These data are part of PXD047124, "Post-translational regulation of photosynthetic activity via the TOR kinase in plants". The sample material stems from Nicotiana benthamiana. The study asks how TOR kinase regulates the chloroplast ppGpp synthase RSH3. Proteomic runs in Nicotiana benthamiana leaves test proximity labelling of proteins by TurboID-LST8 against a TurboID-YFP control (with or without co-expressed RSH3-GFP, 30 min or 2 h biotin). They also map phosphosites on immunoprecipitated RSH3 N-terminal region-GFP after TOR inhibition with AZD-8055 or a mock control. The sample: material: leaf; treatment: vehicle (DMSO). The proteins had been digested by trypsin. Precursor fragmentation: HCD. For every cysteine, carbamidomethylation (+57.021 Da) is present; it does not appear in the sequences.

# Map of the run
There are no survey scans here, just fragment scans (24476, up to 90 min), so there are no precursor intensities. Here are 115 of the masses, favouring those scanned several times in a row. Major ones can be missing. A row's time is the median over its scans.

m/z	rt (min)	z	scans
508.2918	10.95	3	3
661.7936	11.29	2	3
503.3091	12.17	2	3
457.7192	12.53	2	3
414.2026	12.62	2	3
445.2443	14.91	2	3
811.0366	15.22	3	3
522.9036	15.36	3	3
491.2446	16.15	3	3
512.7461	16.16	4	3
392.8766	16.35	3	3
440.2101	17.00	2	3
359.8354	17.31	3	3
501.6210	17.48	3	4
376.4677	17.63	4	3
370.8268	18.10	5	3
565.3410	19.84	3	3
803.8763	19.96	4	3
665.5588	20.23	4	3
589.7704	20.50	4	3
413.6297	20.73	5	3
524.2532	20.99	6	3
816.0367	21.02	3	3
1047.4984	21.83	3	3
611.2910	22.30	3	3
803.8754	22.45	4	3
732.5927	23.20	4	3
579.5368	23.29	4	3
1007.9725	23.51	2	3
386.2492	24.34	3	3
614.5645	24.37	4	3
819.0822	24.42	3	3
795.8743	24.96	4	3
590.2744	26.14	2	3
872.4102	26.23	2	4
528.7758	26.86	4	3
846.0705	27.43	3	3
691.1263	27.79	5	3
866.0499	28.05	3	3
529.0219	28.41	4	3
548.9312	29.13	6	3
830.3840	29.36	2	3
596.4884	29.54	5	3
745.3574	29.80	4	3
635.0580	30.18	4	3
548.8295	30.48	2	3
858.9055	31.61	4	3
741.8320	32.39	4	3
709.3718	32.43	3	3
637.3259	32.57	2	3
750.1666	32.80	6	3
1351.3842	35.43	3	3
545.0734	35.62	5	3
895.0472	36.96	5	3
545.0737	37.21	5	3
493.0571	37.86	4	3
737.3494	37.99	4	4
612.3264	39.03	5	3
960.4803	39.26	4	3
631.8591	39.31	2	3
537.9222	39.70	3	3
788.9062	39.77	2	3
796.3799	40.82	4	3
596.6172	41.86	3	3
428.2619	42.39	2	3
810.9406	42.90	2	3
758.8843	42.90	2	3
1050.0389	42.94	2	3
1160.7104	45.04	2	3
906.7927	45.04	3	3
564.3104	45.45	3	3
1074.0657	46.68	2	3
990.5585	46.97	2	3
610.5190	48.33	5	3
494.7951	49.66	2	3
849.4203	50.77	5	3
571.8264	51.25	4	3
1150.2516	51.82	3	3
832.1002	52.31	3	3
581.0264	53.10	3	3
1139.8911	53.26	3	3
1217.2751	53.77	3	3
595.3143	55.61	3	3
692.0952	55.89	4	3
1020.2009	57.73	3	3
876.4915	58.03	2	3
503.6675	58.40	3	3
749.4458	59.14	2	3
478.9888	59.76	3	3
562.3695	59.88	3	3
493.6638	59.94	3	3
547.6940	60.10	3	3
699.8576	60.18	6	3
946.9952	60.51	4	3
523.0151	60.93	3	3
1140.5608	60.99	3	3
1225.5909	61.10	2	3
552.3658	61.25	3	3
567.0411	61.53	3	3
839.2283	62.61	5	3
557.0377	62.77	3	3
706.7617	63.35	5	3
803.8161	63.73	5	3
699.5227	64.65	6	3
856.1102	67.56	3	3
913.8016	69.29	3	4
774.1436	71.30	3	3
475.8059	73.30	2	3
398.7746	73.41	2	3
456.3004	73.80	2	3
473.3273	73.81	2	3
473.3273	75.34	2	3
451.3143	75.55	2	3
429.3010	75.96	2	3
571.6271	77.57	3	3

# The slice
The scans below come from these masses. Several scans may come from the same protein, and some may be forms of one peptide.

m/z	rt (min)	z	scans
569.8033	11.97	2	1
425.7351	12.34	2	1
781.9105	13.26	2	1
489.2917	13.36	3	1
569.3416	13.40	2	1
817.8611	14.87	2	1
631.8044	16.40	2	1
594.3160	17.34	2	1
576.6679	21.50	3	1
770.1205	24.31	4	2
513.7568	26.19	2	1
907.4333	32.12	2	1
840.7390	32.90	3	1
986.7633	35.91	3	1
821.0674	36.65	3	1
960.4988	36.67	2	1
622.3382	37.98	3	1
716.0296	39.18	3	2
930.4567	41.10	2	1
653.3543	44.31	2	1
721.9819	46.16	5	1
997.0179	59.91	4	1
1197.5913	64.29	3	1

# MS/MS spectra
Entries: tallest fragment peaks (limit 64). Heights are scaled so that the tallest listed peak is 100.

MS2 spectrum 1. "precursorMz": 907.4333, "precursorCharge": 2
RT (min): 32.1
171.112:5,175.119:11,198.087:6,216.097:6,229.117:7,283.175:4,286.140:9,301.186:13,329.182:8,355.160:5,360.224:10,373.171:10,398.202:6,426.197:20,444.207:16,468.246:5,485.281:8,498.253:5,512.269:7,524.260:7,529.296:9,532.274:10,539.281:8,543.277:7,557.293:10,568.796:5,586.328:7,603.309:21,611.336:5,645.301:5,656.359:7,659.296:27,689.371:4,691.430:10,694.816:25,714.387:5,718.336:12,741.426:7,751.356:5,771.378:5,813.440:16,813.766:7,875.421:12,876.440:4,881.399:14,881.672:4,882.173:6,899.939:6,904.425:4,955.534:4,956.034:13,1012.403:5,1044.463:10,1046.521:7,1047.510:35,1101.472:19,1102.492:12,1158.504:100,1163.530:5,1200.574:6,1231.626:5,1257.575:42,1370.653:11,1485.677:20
Call: ASGIDLVGGYYDAGDNVK - 99%
Source protein: Endoglucanase (LOC104215840, A0A1U7VCG3, Nicotiana sylvestris)
Ion assignments: {"171.112": "int(GI)", "198.087": "b3-H2O", "216.097": "b3", "229.117": "int(ID)", "286.140": "int(GID)", "301.186": "a4", "329.182": "b4", "360.224": "y3", "373.171": "int(SGID)", "426.197": "b5-H2O", "444.207": "b5", "529.296": "a6", "532.274": "y5", "539.281": "b6-H2O", "557.293": "b6", "603.309": "y6", "656.359": "b7", "718.336": "y7", "881.399": "y8", "1044.463": "y9", "1101.472": "y10", "1158.504": "y11", "1257.575": "y12", "1370.653": "y13", "1485.677": "y14"}

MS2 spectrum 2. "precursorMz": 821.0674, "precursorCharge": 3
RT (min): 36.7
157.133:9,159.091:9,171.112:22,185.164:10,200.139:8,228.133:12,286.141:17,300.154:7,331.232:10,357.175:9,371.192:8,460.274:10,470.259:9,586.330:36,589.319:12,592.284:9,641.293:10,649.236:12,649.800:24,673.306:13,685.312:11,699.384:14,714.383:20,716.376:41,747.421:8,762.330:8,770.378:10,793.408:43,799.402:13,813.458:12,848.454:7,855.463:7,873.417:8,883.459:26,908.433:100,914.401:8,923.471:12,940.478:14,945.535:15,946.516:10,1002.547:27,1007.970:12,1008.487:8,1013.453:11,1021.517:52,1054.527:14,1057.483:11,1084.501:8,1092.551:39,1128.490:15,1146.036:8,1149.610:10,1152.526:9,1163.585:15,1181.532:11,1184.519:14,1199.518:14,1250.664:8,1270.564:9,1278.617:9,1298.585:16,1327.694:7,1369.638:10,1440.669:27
Call: VADVDRNLGNEDAAIDGFEEAIK - 99%
Source protein: Uncharacterized protein LOC104216841 isoform X1 (LOC104216841, A0A1U7VTN0, Nicotiana sylvestris)
Ion assignments: {"171.112": "b2", "200.139": "int(NL-CO)", "228.133": "int(NL)", "286.141": "b3", "300.154": "int(AID)", "331.232": "y3", "357.175": "int(AIDG)", "371.192": "int(DAAI)", "460.274": "y4", "589.319": "y5", "592.284": "b11^2+", "641.293": "b12-NH3^2+", "649.800": "b12^2+", "685.312": "b13^2+", "770.378": "b7", "793.408": "y7", "855.463": "a8", "883.459": "b8", "908.433": "y8", "940.478": "b9", "1021.517": "y9", "1054.527": "b10", "1092.551": "y10", "1146.036": "y21^2+", "1163.585": "y11", "1278.617": "y12", "1298.585": "b12", "1369.638": "b13", "1440.669": "b14"}

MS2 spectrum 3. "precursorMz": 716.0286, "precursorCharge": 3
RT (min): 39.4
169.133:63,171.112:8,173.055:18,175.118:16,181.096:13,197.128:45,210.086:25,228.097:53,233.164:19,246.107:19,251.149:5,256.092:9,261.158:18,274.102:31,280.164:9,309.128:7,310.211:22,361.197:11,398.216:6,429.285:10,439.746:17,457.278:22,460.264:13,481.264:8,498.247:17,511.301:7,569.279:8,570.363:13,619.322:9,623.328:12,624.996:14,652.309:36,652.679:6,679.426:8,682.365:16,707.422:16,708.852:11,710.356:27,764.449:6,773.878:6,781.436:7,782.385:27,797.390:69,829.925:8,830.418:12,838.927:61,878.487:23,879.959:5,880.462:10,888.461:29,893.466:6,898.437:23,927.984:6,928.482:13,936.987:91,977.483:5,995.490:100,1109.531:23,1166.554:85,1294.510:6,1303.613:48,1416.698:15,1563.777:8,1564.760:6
Call: no peptide assigned

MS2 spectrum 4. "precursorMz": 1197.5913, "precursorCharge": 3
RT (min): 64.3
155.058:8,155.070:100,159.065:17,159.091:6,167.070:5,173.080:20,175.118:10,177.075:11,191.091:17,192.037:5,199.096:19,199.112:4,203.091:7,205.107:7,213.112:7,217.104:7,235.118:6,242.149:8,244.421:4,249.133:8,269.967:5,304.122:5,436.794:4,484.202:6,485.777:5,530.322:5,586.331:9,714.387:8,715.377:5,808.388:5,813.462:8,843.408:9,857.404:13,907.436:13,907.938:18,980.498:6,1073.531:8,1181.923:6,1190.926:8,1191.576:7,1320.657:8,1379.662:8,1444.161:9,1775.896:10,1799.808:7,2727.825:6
Call: no confident match

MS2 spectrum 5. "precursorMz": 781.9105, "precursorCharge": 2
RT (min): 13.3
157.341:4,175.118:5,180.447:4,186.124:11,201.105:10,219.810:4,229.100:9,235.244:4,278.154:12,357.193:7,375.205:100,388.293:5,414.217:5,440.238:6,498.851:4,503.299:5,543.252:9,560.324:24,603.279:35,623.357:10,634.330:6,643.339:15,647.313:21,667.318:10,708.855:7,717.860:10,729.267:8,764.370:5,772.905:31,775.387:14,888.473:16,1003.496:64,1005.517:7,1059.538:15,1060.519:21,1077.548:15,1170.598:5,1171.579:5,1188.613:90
Call: RYNNVQLDGKPMK - 99%
Source protein: ALY protein (aly, Q1MSG9, Nicotiana benthamiana)
Ion assignments: {"186.124": "int(GK)", "201.105": "int(PM-CO)", "229.100": "int(PM)", "278.154": "y2", "375.205": "y3", "414.217": "int(GKPM)", "503.299": "y4", "560.324": "y5", "634.330": "b11-H2O^2+", "643.339": "b11^2+", "708.855": "b12^2+", "772.905": "prec-H2O^2+", "775.387": "b6", "888.473": "b7", "1003.496": "b8", "1060.519": "b9", "1170.598": "b10-H2O", "1171.579": "b10-NH3", "1188.613": "b10"}

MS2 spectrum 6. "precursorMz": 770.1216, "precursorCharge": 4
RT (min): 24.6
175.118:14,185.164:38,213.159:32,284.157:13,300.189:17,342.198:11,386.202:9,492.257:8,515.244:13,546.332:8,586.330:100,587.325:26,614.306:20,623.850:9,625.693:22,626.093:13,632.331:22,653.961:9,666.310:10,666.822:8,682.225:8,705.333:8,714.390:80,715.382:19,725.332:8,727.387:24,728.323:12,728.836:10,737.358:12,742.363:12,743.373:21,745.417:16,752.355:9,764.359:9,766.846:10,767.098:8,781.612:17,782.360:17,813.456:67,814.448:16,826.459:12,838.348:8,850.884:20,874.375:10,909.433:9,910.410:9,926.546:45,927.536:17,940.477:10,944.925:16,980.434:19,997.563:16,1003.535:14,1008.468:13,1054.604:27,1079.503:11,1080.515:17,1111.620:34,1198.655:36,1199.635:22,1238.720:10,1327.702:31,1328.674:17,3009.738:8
Call: no peptide assigned

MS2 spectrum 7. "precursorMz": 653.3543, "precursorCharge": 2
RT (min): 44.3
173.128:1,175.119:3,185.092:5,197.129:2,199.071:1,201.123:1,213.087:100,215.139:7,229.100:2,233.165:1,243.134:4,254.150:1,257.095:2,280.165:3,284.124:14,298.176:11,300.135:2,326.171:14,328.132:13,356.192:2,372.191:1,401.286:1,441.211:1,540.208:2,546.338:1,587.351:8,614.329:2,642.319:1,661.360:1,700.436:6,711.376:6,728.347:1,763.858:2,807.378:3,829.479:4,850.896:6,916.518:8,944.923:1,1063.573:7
Call: ELFSEIGELIR - 99%
Source protein: ALY protein (aly, Q1MSG9, Nicotiana benthamiana)
Ion assignments: {"175.119": "y1", "215.139": "a2", "243.134": "b2", "372.191": "b3-H2O", "401.286": "y3", "587.351": "y5", "700.436": "y6", "829.479": "y7", "916.518": "y8", "1063.573": "y9"}

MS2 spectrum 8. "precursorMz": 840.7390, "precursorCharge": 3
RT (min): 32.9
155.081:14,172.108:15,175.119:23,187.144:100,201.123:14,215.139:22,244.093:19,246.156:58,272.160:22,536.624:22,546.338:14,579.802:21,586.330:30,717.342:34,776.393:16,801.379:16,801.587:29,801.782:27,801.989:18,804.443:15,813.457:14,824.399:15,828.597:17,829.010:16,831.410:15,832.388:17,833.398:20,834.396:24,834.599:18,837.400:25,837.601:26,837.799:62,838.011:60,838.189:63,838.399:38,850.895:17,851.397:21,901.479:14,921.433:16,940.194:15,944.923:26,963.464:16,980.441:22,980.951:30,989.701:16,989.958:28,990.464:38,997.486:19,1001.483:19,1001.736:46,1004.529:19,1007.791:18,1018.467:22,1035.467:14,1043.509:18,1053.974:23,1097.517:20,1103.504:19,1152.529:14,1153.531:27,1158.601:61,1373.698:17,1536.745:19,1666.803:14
Call: TLGYCFIEYNTPQEAELSKEK - 90%
Source protein: Eukaryotic translation initiation factor 3 subunit B (TIF3B1, P56821, Nicotiana tabacum)
Ion assignments: {"187.144": "a2", "215.139": "b2", "272.160": "b3", "579.802": "y10^2+", "804.443": "y7", "824.399": "y14-H2O^2+", "833.398": "y14^2+", "837.400": "b7-H2O", "963.464": "y16^2+", "1153.531": "y19^2+", "1158.601": "y10", "1373.698": "y12", "1536.745": "y13"}

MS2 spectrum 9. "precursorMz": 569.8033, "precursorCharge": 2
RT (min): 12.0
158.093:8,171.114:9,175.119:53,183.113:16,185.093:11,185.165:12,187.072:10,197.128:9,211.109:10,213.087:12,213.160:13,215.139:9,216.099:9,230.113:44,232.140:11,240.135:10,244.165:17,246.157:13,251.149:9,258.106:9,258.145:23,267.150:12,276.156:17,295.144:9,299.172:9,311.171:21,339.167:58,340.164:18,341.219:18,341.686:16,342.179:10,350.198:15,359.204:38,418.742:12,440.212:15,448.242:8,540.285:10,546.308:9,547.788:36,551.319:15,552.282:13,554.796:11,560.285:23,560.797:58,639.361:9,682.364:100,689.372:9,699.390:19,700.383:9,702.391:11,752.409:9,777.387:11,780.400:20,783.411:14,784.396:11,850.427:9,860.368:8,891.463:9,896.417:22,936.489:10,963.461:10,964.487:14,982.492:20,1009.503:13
Call: (-17.03)-QVQTPSRPSR - 50%
Source protein: Serine/threonine-protein phosphatase 2A 55 kDa regulatory subunit B (LOC104226436, A0A1U7W9R0, Nicotiana sylvestris), if the peptide is right
Ion assignments: {"158.093": "y1-NH3", "175.119": "y1", "183.113": "a2", "185.093": "int(PS)", "211.109": "b2", "230.113": "int(QT)", "311.171": "a3", "339.167": "b3", "341.686": "y6-NH3^2+", "342.179": "y3-NH3", "350.198": "y6^2+", "359.204": "y3", "440.212": "b4", "560.797": "prec-H2O^2+", "682.364": "y6-NH3", "699.390": "y6", "752.409": "a7", "780.400": "b7", "783.411": "y7-NH3", "936.489": "a9", "964.487": "b9"}

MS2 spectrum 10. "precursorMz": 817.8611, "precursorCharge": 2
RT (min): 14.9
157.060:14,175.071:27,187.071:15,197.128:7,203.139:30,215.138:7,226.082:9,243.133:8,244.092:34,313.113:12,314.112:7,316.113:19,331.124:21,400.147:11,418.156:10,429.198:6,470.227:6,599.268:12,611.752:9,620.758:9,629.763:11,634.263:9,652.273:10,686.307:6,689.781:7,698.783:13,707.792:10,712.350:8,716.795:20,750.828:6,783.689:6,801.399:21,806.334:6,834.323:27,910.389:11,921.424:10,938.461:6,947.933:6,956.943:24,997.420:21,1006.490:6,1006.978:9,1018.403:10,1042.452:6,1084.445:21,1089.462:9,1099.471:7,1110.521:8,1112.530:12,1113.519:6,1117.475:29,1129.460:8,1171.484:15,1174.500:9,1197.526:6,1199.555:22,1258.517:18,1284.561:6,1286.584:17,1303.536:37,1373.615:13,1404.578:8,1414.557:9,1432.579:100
Call: SSSSSMM(+15.99)SLSPSFQR - 75% / SSSSSM(+15.99)MSLSPSFQR - 10%
Source protein: Uncharacterized protein LOC104215125 isoform X1 (LOC104215125, A0A1U7V9Y9, Nicotiana sylvestris)
Ion assignments (first sequence): {"157.060": "b2-H2O", "175.071": "b2", "244.092": "b3-H2O", "331.124": "b4-H2O", "418.156": "b5-H2O", "1199.555": "y10", "1286.584": "y11", "1373.615": "y12"}

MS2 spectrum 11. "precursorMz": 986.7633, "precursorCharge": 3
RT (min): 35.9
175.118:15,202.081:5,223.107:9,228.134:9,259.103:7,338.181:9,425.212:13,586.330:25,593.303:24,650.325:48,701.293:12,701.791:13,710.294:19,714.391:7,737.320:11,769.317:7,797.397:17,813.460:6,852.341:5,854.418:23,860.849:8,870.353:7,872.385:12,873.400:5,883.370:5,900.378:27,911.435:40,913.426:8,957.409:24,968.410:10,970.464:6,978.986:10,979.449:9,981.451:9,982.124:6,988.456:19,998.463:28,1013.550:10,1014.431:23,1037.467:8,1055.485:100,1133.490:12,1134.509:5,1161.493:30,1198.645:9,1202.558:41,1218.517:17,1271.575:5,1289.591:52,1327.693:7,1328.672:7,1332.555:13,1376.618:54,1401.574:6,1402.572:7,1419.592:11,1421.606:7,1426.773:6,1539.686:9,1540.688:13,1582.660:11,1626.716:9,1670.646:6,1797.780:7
Call: GRGYSD(+14.02)SYGGFGNSYSSFGSGGFGPASYR - 65% / GR(+14.02)GYSDSYGGFGNSYSSFGSGGFGPASYR - 20%
Source protein: G-strand specific single-stranded telomere-binding protein 1 (GTBP1, E2F3S8, Nicotiana tabacum)
Ion assignments (first sequence): {"175.118": "y1", "202.081": "int(NS)", "259.103": "int(GNS)", "338.181": "y2", "425.212": "y3", "593.303": "y5", "650.325": "y6", "701.293": "b14-H2O^2+", "701.791": "b14-NH3^2+", "710.294": "b14^2+", "737.320": "b7", "797.397": "y7", "854.418": "y8", "870.353": "b17-NH3^2+", "872.385": "a8", "900.378": "b8", "911.435": "y9", "957.409": "b9", "981.451": "y10-NH3", "998.463": "y10", "1014.431": "b10", "1037.467": "y11-H2O", "1055.485": "y11", "1161.493": "b11", "1202.558": "y12", "1218.517": "b12", "1271.575": "y13-H2O", "1289.591": "y13", "1332.555": "b13", "1376.618": "y14", "1401.574": "b14-H2O", "1402.572": "b14-NH3", "1419.592": "b14", "1539.686": "y15", "1540.688": "y15 iso1", "1582.660": "b15", "1626.716": "y16", "1797.780": "y18"}

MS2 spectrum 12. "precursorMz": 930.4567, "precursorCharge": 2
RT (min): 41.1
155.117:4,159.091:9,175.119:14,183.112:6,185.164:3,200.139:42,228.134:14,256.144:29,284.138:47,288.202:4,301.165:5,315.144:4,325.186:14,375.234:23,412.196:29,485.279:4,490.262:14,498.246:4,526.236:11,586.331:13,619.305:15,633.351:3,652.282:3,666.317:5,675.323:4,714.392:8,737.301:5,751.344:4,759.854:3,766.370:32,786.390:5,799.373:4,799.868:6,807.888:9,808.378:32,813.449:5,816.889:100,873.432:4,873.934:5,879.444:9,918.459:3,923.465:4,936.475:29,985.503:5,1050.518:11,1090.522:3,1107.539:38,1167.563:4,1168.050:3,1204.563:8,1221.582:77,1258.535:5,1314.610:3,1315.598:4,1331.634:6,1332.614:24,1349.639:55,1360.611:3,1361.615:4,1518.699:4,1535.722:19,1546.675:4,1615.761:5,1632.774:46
Call: NLPWQNGNGLFEDSLR - 99%
Source protein: ALY protein (aly, Q1MSG9, Nicotiana benthamiana)
Ion assignments: {"159.091": "imm. W", "175.119": "y1", "200.139": "a2", "228.134": "b2", "256.144": "int(PW-CO)", "284.138": "int(PW)", "288.202": "y2", "315.144": "int(WQ)", "325.186": "b3", "375.234": "y3", "412.196": "int(PWQ)", "490.262": "y4", "526.236": "int(PWQN)", "619.305": "y5", "666.317": "y12-H2O^2+", "675.323": "y12^2+", "759.854": "y13-NH3^2+", "766.370": "y6", "807.888": "y14-H2O^2+", "808.378": "y14-NH3^2+", "816.889": "y14^2+", "873.432": "y15^2+", "873.934": "y15^2+ iso1", "918.459": "y8-H2O", "936.475": "y8", "1050.518": "y9", "1090.522": "y10-NH3", "1107.539": "y10", "1204.563": "y11-NH3", "1221.582": "y11", "1331.634": "y12-H2O", "1332.614": "y12-NH3", "1349.639": "y12", "1518.699": "y13-NH3", "1535.722": "y13", "1632.774": "y14"}

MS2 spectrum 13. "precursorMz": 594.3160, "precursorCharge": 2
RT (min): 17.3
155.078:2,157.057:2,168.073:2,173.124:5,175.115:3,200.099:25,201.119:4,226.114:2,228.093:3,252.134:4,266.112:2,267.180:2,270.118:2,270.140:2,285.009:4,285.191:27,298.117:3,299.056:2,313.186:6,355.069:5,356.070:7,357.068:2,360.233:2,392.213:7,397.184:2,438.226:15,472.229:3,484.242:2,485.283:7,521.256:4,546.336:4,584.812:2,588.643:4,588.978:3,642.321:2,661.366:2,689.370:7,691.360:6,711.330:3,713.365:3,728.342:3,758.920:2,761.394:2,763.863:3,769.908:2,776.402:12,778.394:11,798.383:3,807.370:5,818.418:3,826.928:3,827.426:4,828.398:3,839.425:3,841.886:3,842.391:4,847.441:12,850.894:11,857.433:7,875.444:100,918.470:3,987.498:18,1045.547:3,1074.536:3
Call: AAGIPSGLESGTK - 99%
Source protein: ALY protein (aly, Q1MSG9, Nicotiana benthamiana)
Ion assignments: {"285.191": "a4", "313.186": "b4", "392.213": "y4", "438.226": "y9^2+", "484.242": "int(PSGLE)", "521.256": "y5", "691.360": "y7", "778.394": "y8", "857.433": "y9-H2O", "875.444": "y9", "1045.547": "y11"}

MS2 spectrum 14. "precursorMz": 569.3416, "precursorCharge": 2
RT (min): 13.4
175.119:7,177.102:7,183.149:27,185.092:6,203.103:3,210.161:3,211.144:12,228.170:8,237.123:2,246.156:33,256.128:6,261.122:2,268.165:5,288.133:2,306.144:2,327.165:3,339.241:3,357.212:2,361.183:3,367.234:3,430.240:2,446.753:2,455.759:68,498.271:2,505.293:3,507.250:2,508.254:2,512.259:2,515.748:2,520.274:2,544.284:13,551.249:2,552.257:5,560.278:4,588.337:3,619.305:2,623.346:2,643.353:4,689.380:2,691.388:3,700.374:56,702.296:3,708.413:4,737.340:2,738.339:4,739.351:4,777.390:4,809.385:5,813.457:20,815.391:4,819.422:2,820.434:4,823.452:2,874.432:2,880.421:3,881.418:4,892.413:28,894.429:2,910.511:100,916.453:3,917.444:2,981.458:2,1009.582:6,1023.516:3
Call: KVPLGVNARPS - 99%
Source protein: ALY protein (aly, Q1MSG9, Nicotiana benthamiana)
Ion assignments: {"185.092": "y2-H2O", "203.103": "y2", "210.161": "b2-H2O", "211.144": "b2-NH3", "228.170": "b2", "268.165": "int(PLG)", "367.234": "int(VPLG)", "430.240": "y4", "446.753": "y9-H2O^2+", "455.759": "y9^2+", "505.293": "y10^2+", "544.284": "y5", "643.353": "y6", "700.374": "y7", "813.457": "y8", "910.511": "y9", "1009.582": "y10"}

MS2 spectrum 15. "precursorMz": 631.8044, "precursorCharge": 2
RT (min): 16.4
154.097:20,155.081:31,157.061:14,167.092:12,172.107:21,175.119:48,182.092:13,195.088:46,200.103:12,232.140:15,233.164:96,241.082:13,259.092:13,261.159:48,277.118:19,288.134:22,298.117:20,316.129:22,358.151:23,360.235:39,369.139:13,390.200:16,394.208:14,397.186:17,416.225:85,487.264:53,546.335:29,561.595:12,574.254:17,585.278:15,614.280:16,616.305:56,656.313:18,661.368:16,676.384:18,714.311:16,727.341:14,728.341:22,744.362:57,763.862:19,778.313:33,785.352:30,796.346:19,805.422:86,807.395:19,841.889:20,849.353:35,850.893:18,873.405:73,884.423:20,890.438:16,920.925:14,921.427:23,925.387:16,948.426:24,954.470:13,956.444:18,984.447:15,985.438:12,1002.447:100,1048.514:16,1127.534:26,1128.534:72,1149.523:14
Call: LFEEQEAPGSR - 99%
Source protein: Serine/threonine-protein phosphatase 2A 55 kDa regulatory subunit B (LOC104226436, A0A1U7W9R0, Nicotiana sylvestris)
Ion assignments: {"175.119": "y1", "233.164": "a2", "261.159": "b2", "390.200": "b3", "416.225": "y4", "487.264": "y5", "616.305": "y6", "727.341": "y7-NH3", "744.362": "y7", "873.405": "y8", "1002.447": "y9", "1149.523": "y10"}

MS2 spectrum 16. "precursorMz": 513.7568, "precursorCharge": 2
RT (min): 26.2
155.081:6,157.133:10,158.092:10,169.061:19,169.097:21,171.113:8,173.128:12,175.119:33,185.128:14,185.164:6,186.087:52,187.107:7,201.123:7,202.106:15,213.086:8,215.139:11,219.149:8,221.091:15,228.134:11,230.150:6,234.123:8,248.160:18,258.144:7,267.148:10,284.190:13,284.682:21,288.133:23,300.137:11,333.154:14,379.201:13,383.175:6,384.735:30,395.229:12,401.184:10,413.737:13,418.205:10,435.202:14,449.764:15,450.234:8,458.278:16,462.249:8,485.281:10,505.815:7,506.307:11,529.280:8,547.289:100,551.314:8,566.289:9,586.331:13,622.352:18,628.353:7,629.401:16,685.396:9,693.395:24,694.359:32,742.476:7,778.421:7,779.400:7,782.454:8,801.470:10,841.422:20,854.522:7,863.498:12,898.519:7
Call: ANFFPAMTK - 99%
Source protein: Pyruvate kinase (LOC104216056, A0A1U7VR12, Nicotiana sylvestris)
Ion assignments: {"158.092": "a2", "169.061": "b2-NH3", "186.087": "b2", "230.150": "y2-H2O", "248.160": "y2", "300.137": "int(PAM)", "333.154": "b3", "379.201": "y3", "401.184": "int(PAMT)", "450.234": "y4", "529.280": "y5-H2O", "547.289": "y5", "694.359": "y6", "841.422": "y7"}

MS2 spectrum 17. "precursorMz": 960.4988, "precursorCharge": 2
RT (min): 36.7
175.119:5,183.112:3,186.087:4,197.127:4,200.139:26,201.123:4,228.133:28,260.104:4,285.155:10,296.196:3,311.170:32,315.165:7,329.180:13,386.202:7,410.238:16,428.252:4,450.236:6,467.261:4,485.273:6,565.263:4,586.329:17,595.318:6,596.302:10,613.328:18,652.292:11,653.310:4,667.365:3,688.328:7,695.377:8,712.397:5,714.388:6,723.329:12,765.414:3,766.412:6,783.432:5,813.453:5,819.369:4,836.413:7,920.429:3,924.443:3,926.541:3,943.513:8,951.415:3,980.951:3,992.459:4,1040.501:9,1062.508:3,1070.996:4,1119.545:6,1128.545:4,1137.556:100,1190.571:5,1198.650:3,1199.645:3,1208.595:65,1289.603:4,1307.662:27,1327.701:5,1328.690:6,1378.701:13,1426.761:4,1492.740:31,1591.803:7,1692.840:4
Call: NITVNAVAPGFIASDMTAK - 99%
Source protein: 3-oxoacyl-[acyl-carrier-protein] reductase (LOC104239160, A0A1U7XIY3, Nicotiana sylvestris)
Ion assignments: {"186.087": "int(NA)", "200.139": "a2", "201.123": "y2-NH3", "228.133": "b2", "285.155": "int(VNA)", "311.170": "b3-H2O", "315.165": "int(TVN)", "329.180": "b3", "386.202": "int(TVNA)", "410.238": "b4-H2O", "428.252": "b4", "450.236": "y4", "565.263": "y5", "595.318": "b6-H2O", "596.302": "b6-NH3", "613.328": "b6", "652.292": "y6", "695.377": "b7-NH3", "712.397": "b7", "723.329": "y7", "765.414": "b8-H2O", "766.412": "b8-NH3", "783.432": "b8", "836.413": "y8", "1040.501": "y10", "1119.545": "y11-H2O", "1137.556": "y11", "1190.571": "y12-H2O", "1208.595": "y12", "1307.662": "y13", "1378.701": "y14", "1492.740": "y15", "1591.803": "y16", "1692.840": "y17"}

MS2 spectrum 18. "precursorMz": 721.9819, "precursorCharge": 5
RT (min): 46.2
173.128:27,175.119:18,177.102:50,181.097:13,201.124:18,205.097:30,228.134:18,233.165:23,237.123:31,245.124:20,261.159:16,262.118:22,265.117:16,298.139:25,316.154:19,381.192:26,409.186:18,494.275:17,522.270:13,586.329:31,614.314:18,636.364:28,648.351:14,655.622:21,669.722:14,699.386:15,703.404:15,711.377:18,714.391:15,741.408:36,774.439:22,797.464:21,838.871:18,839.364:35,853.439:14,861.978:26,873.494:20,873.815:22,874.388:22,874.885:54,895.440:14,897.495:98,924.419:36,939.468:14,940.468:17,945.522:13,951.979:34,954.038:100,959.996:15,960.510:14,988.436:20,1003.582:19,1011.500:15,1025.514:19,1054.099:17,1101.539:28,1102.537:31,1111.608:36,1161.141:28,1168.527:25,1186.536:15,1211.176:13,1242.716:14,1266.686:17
Call: GFGFITYSDPTVVDTVIAETHIINDKQVEIKR - 99%
Source protein: G-strand specific single-stranded telomere-binding protein 1 (GTBP1, E2F3S8, Nicotiana tabacum)
Ion assignments: {"173.128": "int(TV-CO)", "175.119": "y1", "177.102": "a2", "201.124": "int(TV)", "205.097": "b2", "228.134": "int(IN)", "233.165": "int(FI-CO)", "237.123": "int(TY-CO)", "261.159": "int(FI)", "262.118": "b3", "265.117": "int(TY)", "381.192": "a4", "409.186": "b4", "494.275": "a5", "522.270": "b5", "636.364": "y16^3+", "741.408": "y19^3+", "797.464": "y13^2+", "861.978": "y14^2+", "873.494": "y23^3+", "897.495": "y15^2+", "945.522": "y16-NH3^2+", "954.038": "y16^2+", "988.436": "b9", "1054.099": "y18^2+", "1111.608": "y19^2+", "1161.141": "y20^2+", "1168.527": "b11-H2O", "1186.536": "b11", "1242.716": "y10"}

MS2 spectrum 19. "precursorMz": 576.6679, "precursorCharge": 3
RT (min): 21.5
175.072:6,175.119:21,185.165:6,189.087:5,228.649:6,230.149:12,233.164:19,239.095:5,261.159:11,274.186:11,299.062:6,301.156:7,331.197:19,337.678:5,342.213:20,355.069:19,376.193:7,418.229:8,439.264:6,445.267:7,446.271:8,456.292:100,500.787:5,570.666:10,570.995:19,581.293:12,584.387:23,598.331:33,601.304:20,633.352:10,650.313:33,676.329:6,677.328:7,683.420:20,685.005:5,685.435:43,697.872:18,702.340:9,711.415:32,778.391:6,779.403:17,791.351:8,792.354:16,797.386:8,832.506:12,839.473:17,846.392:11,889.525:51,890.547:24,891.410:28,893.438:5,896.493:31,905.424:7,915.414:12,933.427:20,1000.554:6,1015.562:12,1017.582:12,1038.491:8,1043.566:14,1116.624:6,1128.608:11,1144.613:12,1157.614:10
Call: VLRDNIQGFTKPAIR - 75%
Ion assignments: {"175.119": "y1", "185.165": "a2", "228.649": "y4^2+", "230.149": "int(TK)", "342.213": "y3-NH3", "439.264": "y4-NH3", "445.267": "y8^2+", "456.292": "y4", "500.787": "y9-NH3^2+", "570.666": "prec-H2O^3+", "570.995": "prec-NH3^3+", "584.387": "y5", "598.331": "b5", "683.420": "a6", "685.435": "y6", "711.415": "b6", "832.506": "y7", "839.473": "b7", "889.525": "y8", "896.493": "b8", "1000.554": "y9-NH3", "1015.562": "a9", "1017.582": "y9", "1043.566": "b9", "1144.613": "b10"}

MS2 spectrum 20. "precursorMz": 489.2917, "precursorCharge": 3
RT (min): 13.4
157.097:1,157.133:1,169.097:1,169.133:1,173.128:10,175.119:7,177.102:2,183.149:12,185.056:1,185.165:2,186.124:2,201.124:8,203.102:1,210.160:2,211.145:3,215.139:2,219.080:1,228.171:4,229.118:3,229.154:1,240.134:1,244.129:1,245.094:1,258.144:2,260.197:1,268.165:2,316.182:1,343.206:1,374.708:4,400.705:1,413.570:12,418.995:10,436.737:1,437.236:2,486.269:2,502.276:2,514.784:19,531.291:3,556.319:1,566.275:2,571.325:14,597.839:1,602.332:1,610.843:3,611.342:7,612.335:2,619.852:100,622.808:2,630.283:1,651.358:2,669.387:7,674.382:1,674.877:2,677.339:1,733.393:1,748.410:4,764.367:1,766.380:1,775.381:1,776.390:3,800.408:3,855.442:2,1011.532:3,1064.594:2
Against scan 14, the neutral mass is about 328.18 Da heavier. Shared peaks include scan 14's b2. Moved by the same mass, divided by the ion's charge: that scan's y2 to 531.291 (y5 here), y9^2+ to 619.852 (y12^2+ here), y10^2+ to 669.387 (y13^2+ here).
Call: KVPLGVNARPSATR - 99%
Source protein: ALY protein (aly, Q1MSG9, Nicotiana benthamiana)
Ion assignments: {"157.097": "int(GV)", "175.119": "y1", "210.160": "b2-H2O", "211.145": "b2-NH3", "228.171": "b2", "268.165": "int(PLG)", "413.570": "y12^3+", "436.737": "y8^2+", "486.269": "y9^2+", "514.784": "y10^2+", "531.291": "y5", "571.325": "y11^2+", "610.843": "y12-H2O^2+", "611.342": "y12-NH3^2+", "619.852": "y12^2+", "669.387": "y13^2+", "855.442": "y8-NH3", "1011.532": "y10-NH3"}

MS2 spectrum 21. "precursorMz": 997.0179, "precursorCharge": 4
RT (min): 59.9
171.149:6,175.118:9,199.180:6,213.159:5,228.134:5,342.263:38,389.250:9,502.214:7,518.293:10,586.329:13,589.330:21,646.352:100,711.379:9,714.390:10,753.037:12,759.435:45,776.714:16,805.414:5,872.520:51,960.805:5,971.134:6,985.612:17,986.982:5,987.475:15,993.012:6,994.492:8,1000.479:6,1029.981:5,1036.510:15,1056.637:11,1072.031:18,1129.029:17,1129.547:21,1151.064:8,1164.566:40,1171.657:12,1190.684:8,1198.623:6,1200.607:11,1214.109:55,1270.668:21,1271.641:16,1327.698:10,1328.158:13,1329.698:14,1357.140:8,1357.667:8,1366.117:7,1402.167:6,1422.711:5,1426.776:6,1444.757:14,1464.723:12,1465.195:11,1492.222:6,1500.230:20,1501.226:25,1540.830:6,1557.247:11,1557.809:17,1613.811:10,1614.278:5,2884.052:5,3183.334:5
Call: VVDSMTDNLRPTRAEATDVANAVLDGTDAILLGAETLR as its M+1 isotope - 90%
Source protein: Pyruvate kinase (LOC104216056, A0A1U7VR12, Nicotiana sylvestris)
Ion assignments: {"171.149": "a2", "175.118": "y1", "213.159": "int(VL)", "228.134": "int(NL)", "389.250": "y3", "518.293": "y4", "586.329": "y11^2+", "589.330": "y5", "646.352": "y6", "753.037": "b21^3+", "759.435": "y7", "776.714": "b22^3+", "872.520": "y8", "985.612": "y9", "986.982": "b18^2+", "987.475": "b18^2+ iso1", "1000.479": "b29^3+", "1036.510": "b19^2+", "1056.637": "y10", "1072.031": "b20^2+", "1129.029": "b21^2+", "1164.566": "b22^2+", "1171.657": "y11", "1214.109": "b23^2+", "1270.668": "b37^3+", "1328.158": "b25^2+", "1426.776": "y14-H2O", "1444.757": "y14", "1464.723": "b28^2+", "1500.230": "b29^2+", "1540.830": "y15-NH3"}

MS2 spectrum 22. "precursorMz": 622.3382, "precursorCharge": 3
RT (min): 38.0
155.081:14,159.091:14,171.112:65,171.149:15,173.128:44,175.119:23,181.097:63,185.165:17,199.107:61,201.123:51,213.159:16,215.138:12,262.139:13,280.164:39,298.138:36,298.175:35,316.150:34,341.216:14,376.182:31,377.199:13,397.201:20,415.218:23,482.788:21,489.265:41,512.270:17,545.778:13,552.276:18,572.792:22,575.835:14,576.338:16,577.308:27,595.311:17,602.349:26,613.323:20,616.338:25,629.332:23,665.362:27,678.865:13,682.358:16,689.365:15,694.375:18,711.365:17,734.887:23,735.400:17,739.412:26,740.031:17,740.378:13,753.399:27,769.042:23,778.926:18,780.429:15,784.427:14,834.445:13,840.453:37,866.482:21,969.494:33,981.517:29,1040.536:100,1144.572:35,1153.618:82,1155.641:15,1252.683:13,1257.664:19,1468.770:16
Call: PTVVDTVIAETHIINDK - 99%
Source protein: G-strand specific single-stranded telomere-binding protein 1 (GTBP1, E2F3S8, Nicotiana tabacum)
Ion assignments: {"171.112": "a2", "173.128": "int(TV-CO)", "181.097": "b2-H2O", "185.165": "int(VI-CO)", "199.107": "b2", "201.123": "int(TV)", "213.159": "int(VI)", "262.139": "y2", "280.164": "b3-H2O", "298.138": "int(VDT-H2O)", "298.175": "b3", "316.150": "int(VDT)", "341.216": "int(IIN)", "376.182": "y3", "415.218": "int(TVVD)", "489.265": "y4", "512.270": "b5", "577.308": "y10^2+", "595.311": "b6-H2O", "602.349": "y5", "613.323": "b6", "616.338": "prec-H2O^3+", "694.375": "b7-H2O", "734.887": "y13^2+", "739.412": "y6", "784.427": "y14^2+", "840.453": "y7", "969.494": "y8", "1040.536": "y9", "1153.618": "y10", "1252.683": "y11", "1468.770": "y13"}

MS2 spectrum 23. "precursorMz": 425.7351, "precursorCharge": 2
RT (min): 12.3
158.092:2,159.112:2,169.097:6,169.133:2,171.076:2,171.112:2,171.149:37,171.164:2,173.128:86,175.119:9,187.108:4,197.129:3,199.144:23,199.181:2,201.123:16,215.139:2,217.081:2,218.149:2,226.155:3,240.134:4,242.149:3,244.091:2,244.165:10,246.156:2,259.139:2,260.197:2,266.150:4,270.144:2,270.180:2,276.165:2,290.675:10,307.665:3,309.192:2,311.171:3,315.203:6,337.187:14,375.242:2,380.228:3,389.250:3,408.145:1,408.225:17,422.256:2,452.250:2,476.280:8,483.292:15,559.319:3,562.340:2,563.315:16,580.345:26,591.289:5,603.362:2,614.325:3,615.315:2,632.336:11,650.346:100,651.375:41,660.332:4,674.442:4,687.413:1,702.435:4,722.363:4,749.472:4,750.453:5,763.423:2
Call: SLSSSITR - 99%
Source protein: Serine/threonine-protein phosphatase 2A 55 kDa regulatory subunit B (LOC104226436, A0A1U7W9R0, Nicotiana sylvestris)
Ion assignments: {"158.092": "y1-NH3", "173.128": "a2", "175.119": "y1", "197.129": "int(IT-H2O)", "201.123": "b2", "215.139": "int(IT)", "259.139": "y2-NH3", "270.144": "b3-H2O", "276.165": "y2", "389.250": "y3", "476.280": "y4", "563.315": "y5", "632.336": "y6-H2O", "650.346": "y6", "763.423": "y7"}
Probable second peptide in the scan: VVAPPAAPK, charge 2, m/z 425.26; its peaks: b2 199.144, y2 244.165, b3 270.180, y3 315.203, y5 483.292, y6 580.345, y8 750.453

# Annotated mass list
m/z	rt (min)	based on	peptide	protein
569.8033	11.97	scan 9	(-17.03)-QVQTPSRPSR (uncertain)	Serine/threonine-protein phosphatase 2A 55 kDa regulatory subunit B (A0A1U7W9R0), if the peptide is right
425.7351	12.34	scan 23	SLSSSITR	Serine/threonine-protein phosphatase 2A 55 kDa regulatory subunit B (A0A1U7W9R0)
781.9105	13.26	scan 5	RYNNVQLDGKPMK	aly
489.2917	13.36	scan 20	KVPLGVNARPSATR	aly
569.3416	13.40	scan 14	KVPLGVNARPS	aly
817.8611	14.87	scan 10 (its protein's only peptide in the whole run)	SSSSSMM(+15.99)SLSPSFQR (site uncertain)	Uncharacterized protein LOC104215125 isoform X1 (A0A1U7V9Y9) (rests on one peptide)
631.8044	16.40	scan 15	LFEEQEAPGSR	Serine/threonine-protein phosphatase 2A 55 kDa regulatory subunit B (A0A1U7W9R0)
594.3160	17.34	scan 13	AAGIPSGLESGTK	aly
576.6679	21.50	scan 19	VLRDNIQGFTKPAIR (uncertain)	-
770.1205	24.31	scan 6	not assigned	-
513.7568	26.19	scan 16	ANFFPAMTK	Pyruvate kinase (A0A1U7VR12)
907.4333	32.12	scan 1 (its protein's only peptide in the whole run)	ASGIDLVGGYYDAGDNVK	Endoglucanase (A0A1U7VCG3) (rests on one peptide)
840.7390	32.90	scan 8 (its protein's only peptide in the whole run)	TLGYCFIEYNTPQEAELSKEK	TIF3B1 (rests on one peptide)
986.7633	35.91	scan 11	GRGYSD(+14.02)SYGGFGNSYSSFGSGGFGPASYR (site uncertain)	GTBP1
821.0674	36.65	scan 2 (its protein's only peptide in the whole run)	VADVDRNLGNEDAAIDGFEEAIK	Uncharacterized protein LOC104216841 isoform X1 (A0A1U7VTN0) (rests on one peptide)
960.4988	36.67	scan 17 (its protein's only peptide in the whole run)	NITVNAVAPGFIASDMTAK	3-oxoacyl-[acyl-carrier-protein] reductase (A0A1U7XIY3) (rests on one peptide)
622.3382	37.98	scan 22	PTVVDTVIAETHIINDK	GTBP1
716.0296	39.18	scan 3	not assigned	-
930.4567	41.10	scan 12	NLPWQNGNGLFEDSLR	aly
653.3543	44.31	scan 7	ELFSEIGELIR	aly
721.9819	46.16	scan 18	GFGFITYSDPTVVDTVIAETHIINDKQVEIKR	GTBP1
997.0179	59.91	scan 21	VVDSMTDNLRPTRAEATDVANAVLDGTDAILLGAETLR as its M+1 isotope	Pyruvate kinase (A0A1U7VR12)
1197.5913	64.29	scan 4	not assigned	-

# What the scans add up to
- Scans 5, 7, 12, 13, 14 and 20: 6 peptides of ALY protein (aly, Q1MSG9, Nicotiana benthamiana). These scans cover residues 47-60, 70-98, 115-125 and 156-168 of its 275 residues.
- Scans 11, 18 and 22: 3 peptides of G-strand specific single-stranded telomere-binding protein 1 (GTBP1, E2F3S8, Nicotiana tabacum). These scans cover residues 57-88 and 200-228 of its 346 residues.
- Scans 15 and 23: 2 peptides of Serine/threonine-protein phosphatase 2A 55 kDa regulatory subunit B (LOC104226436, A0A1U7W9R0, Nicotiana sylvestris). These scans cover residues 332-342 and 465-472 of its 521 residues. Scan 9 may belong here too.
- Scans 16 and 21: 2 peptides of Pyruvate kinase (LOC104216056, A0A1U7VR12, Nicotiana sylvestris). These scans cover residues 23-31 and 315-352 of its 527 residues.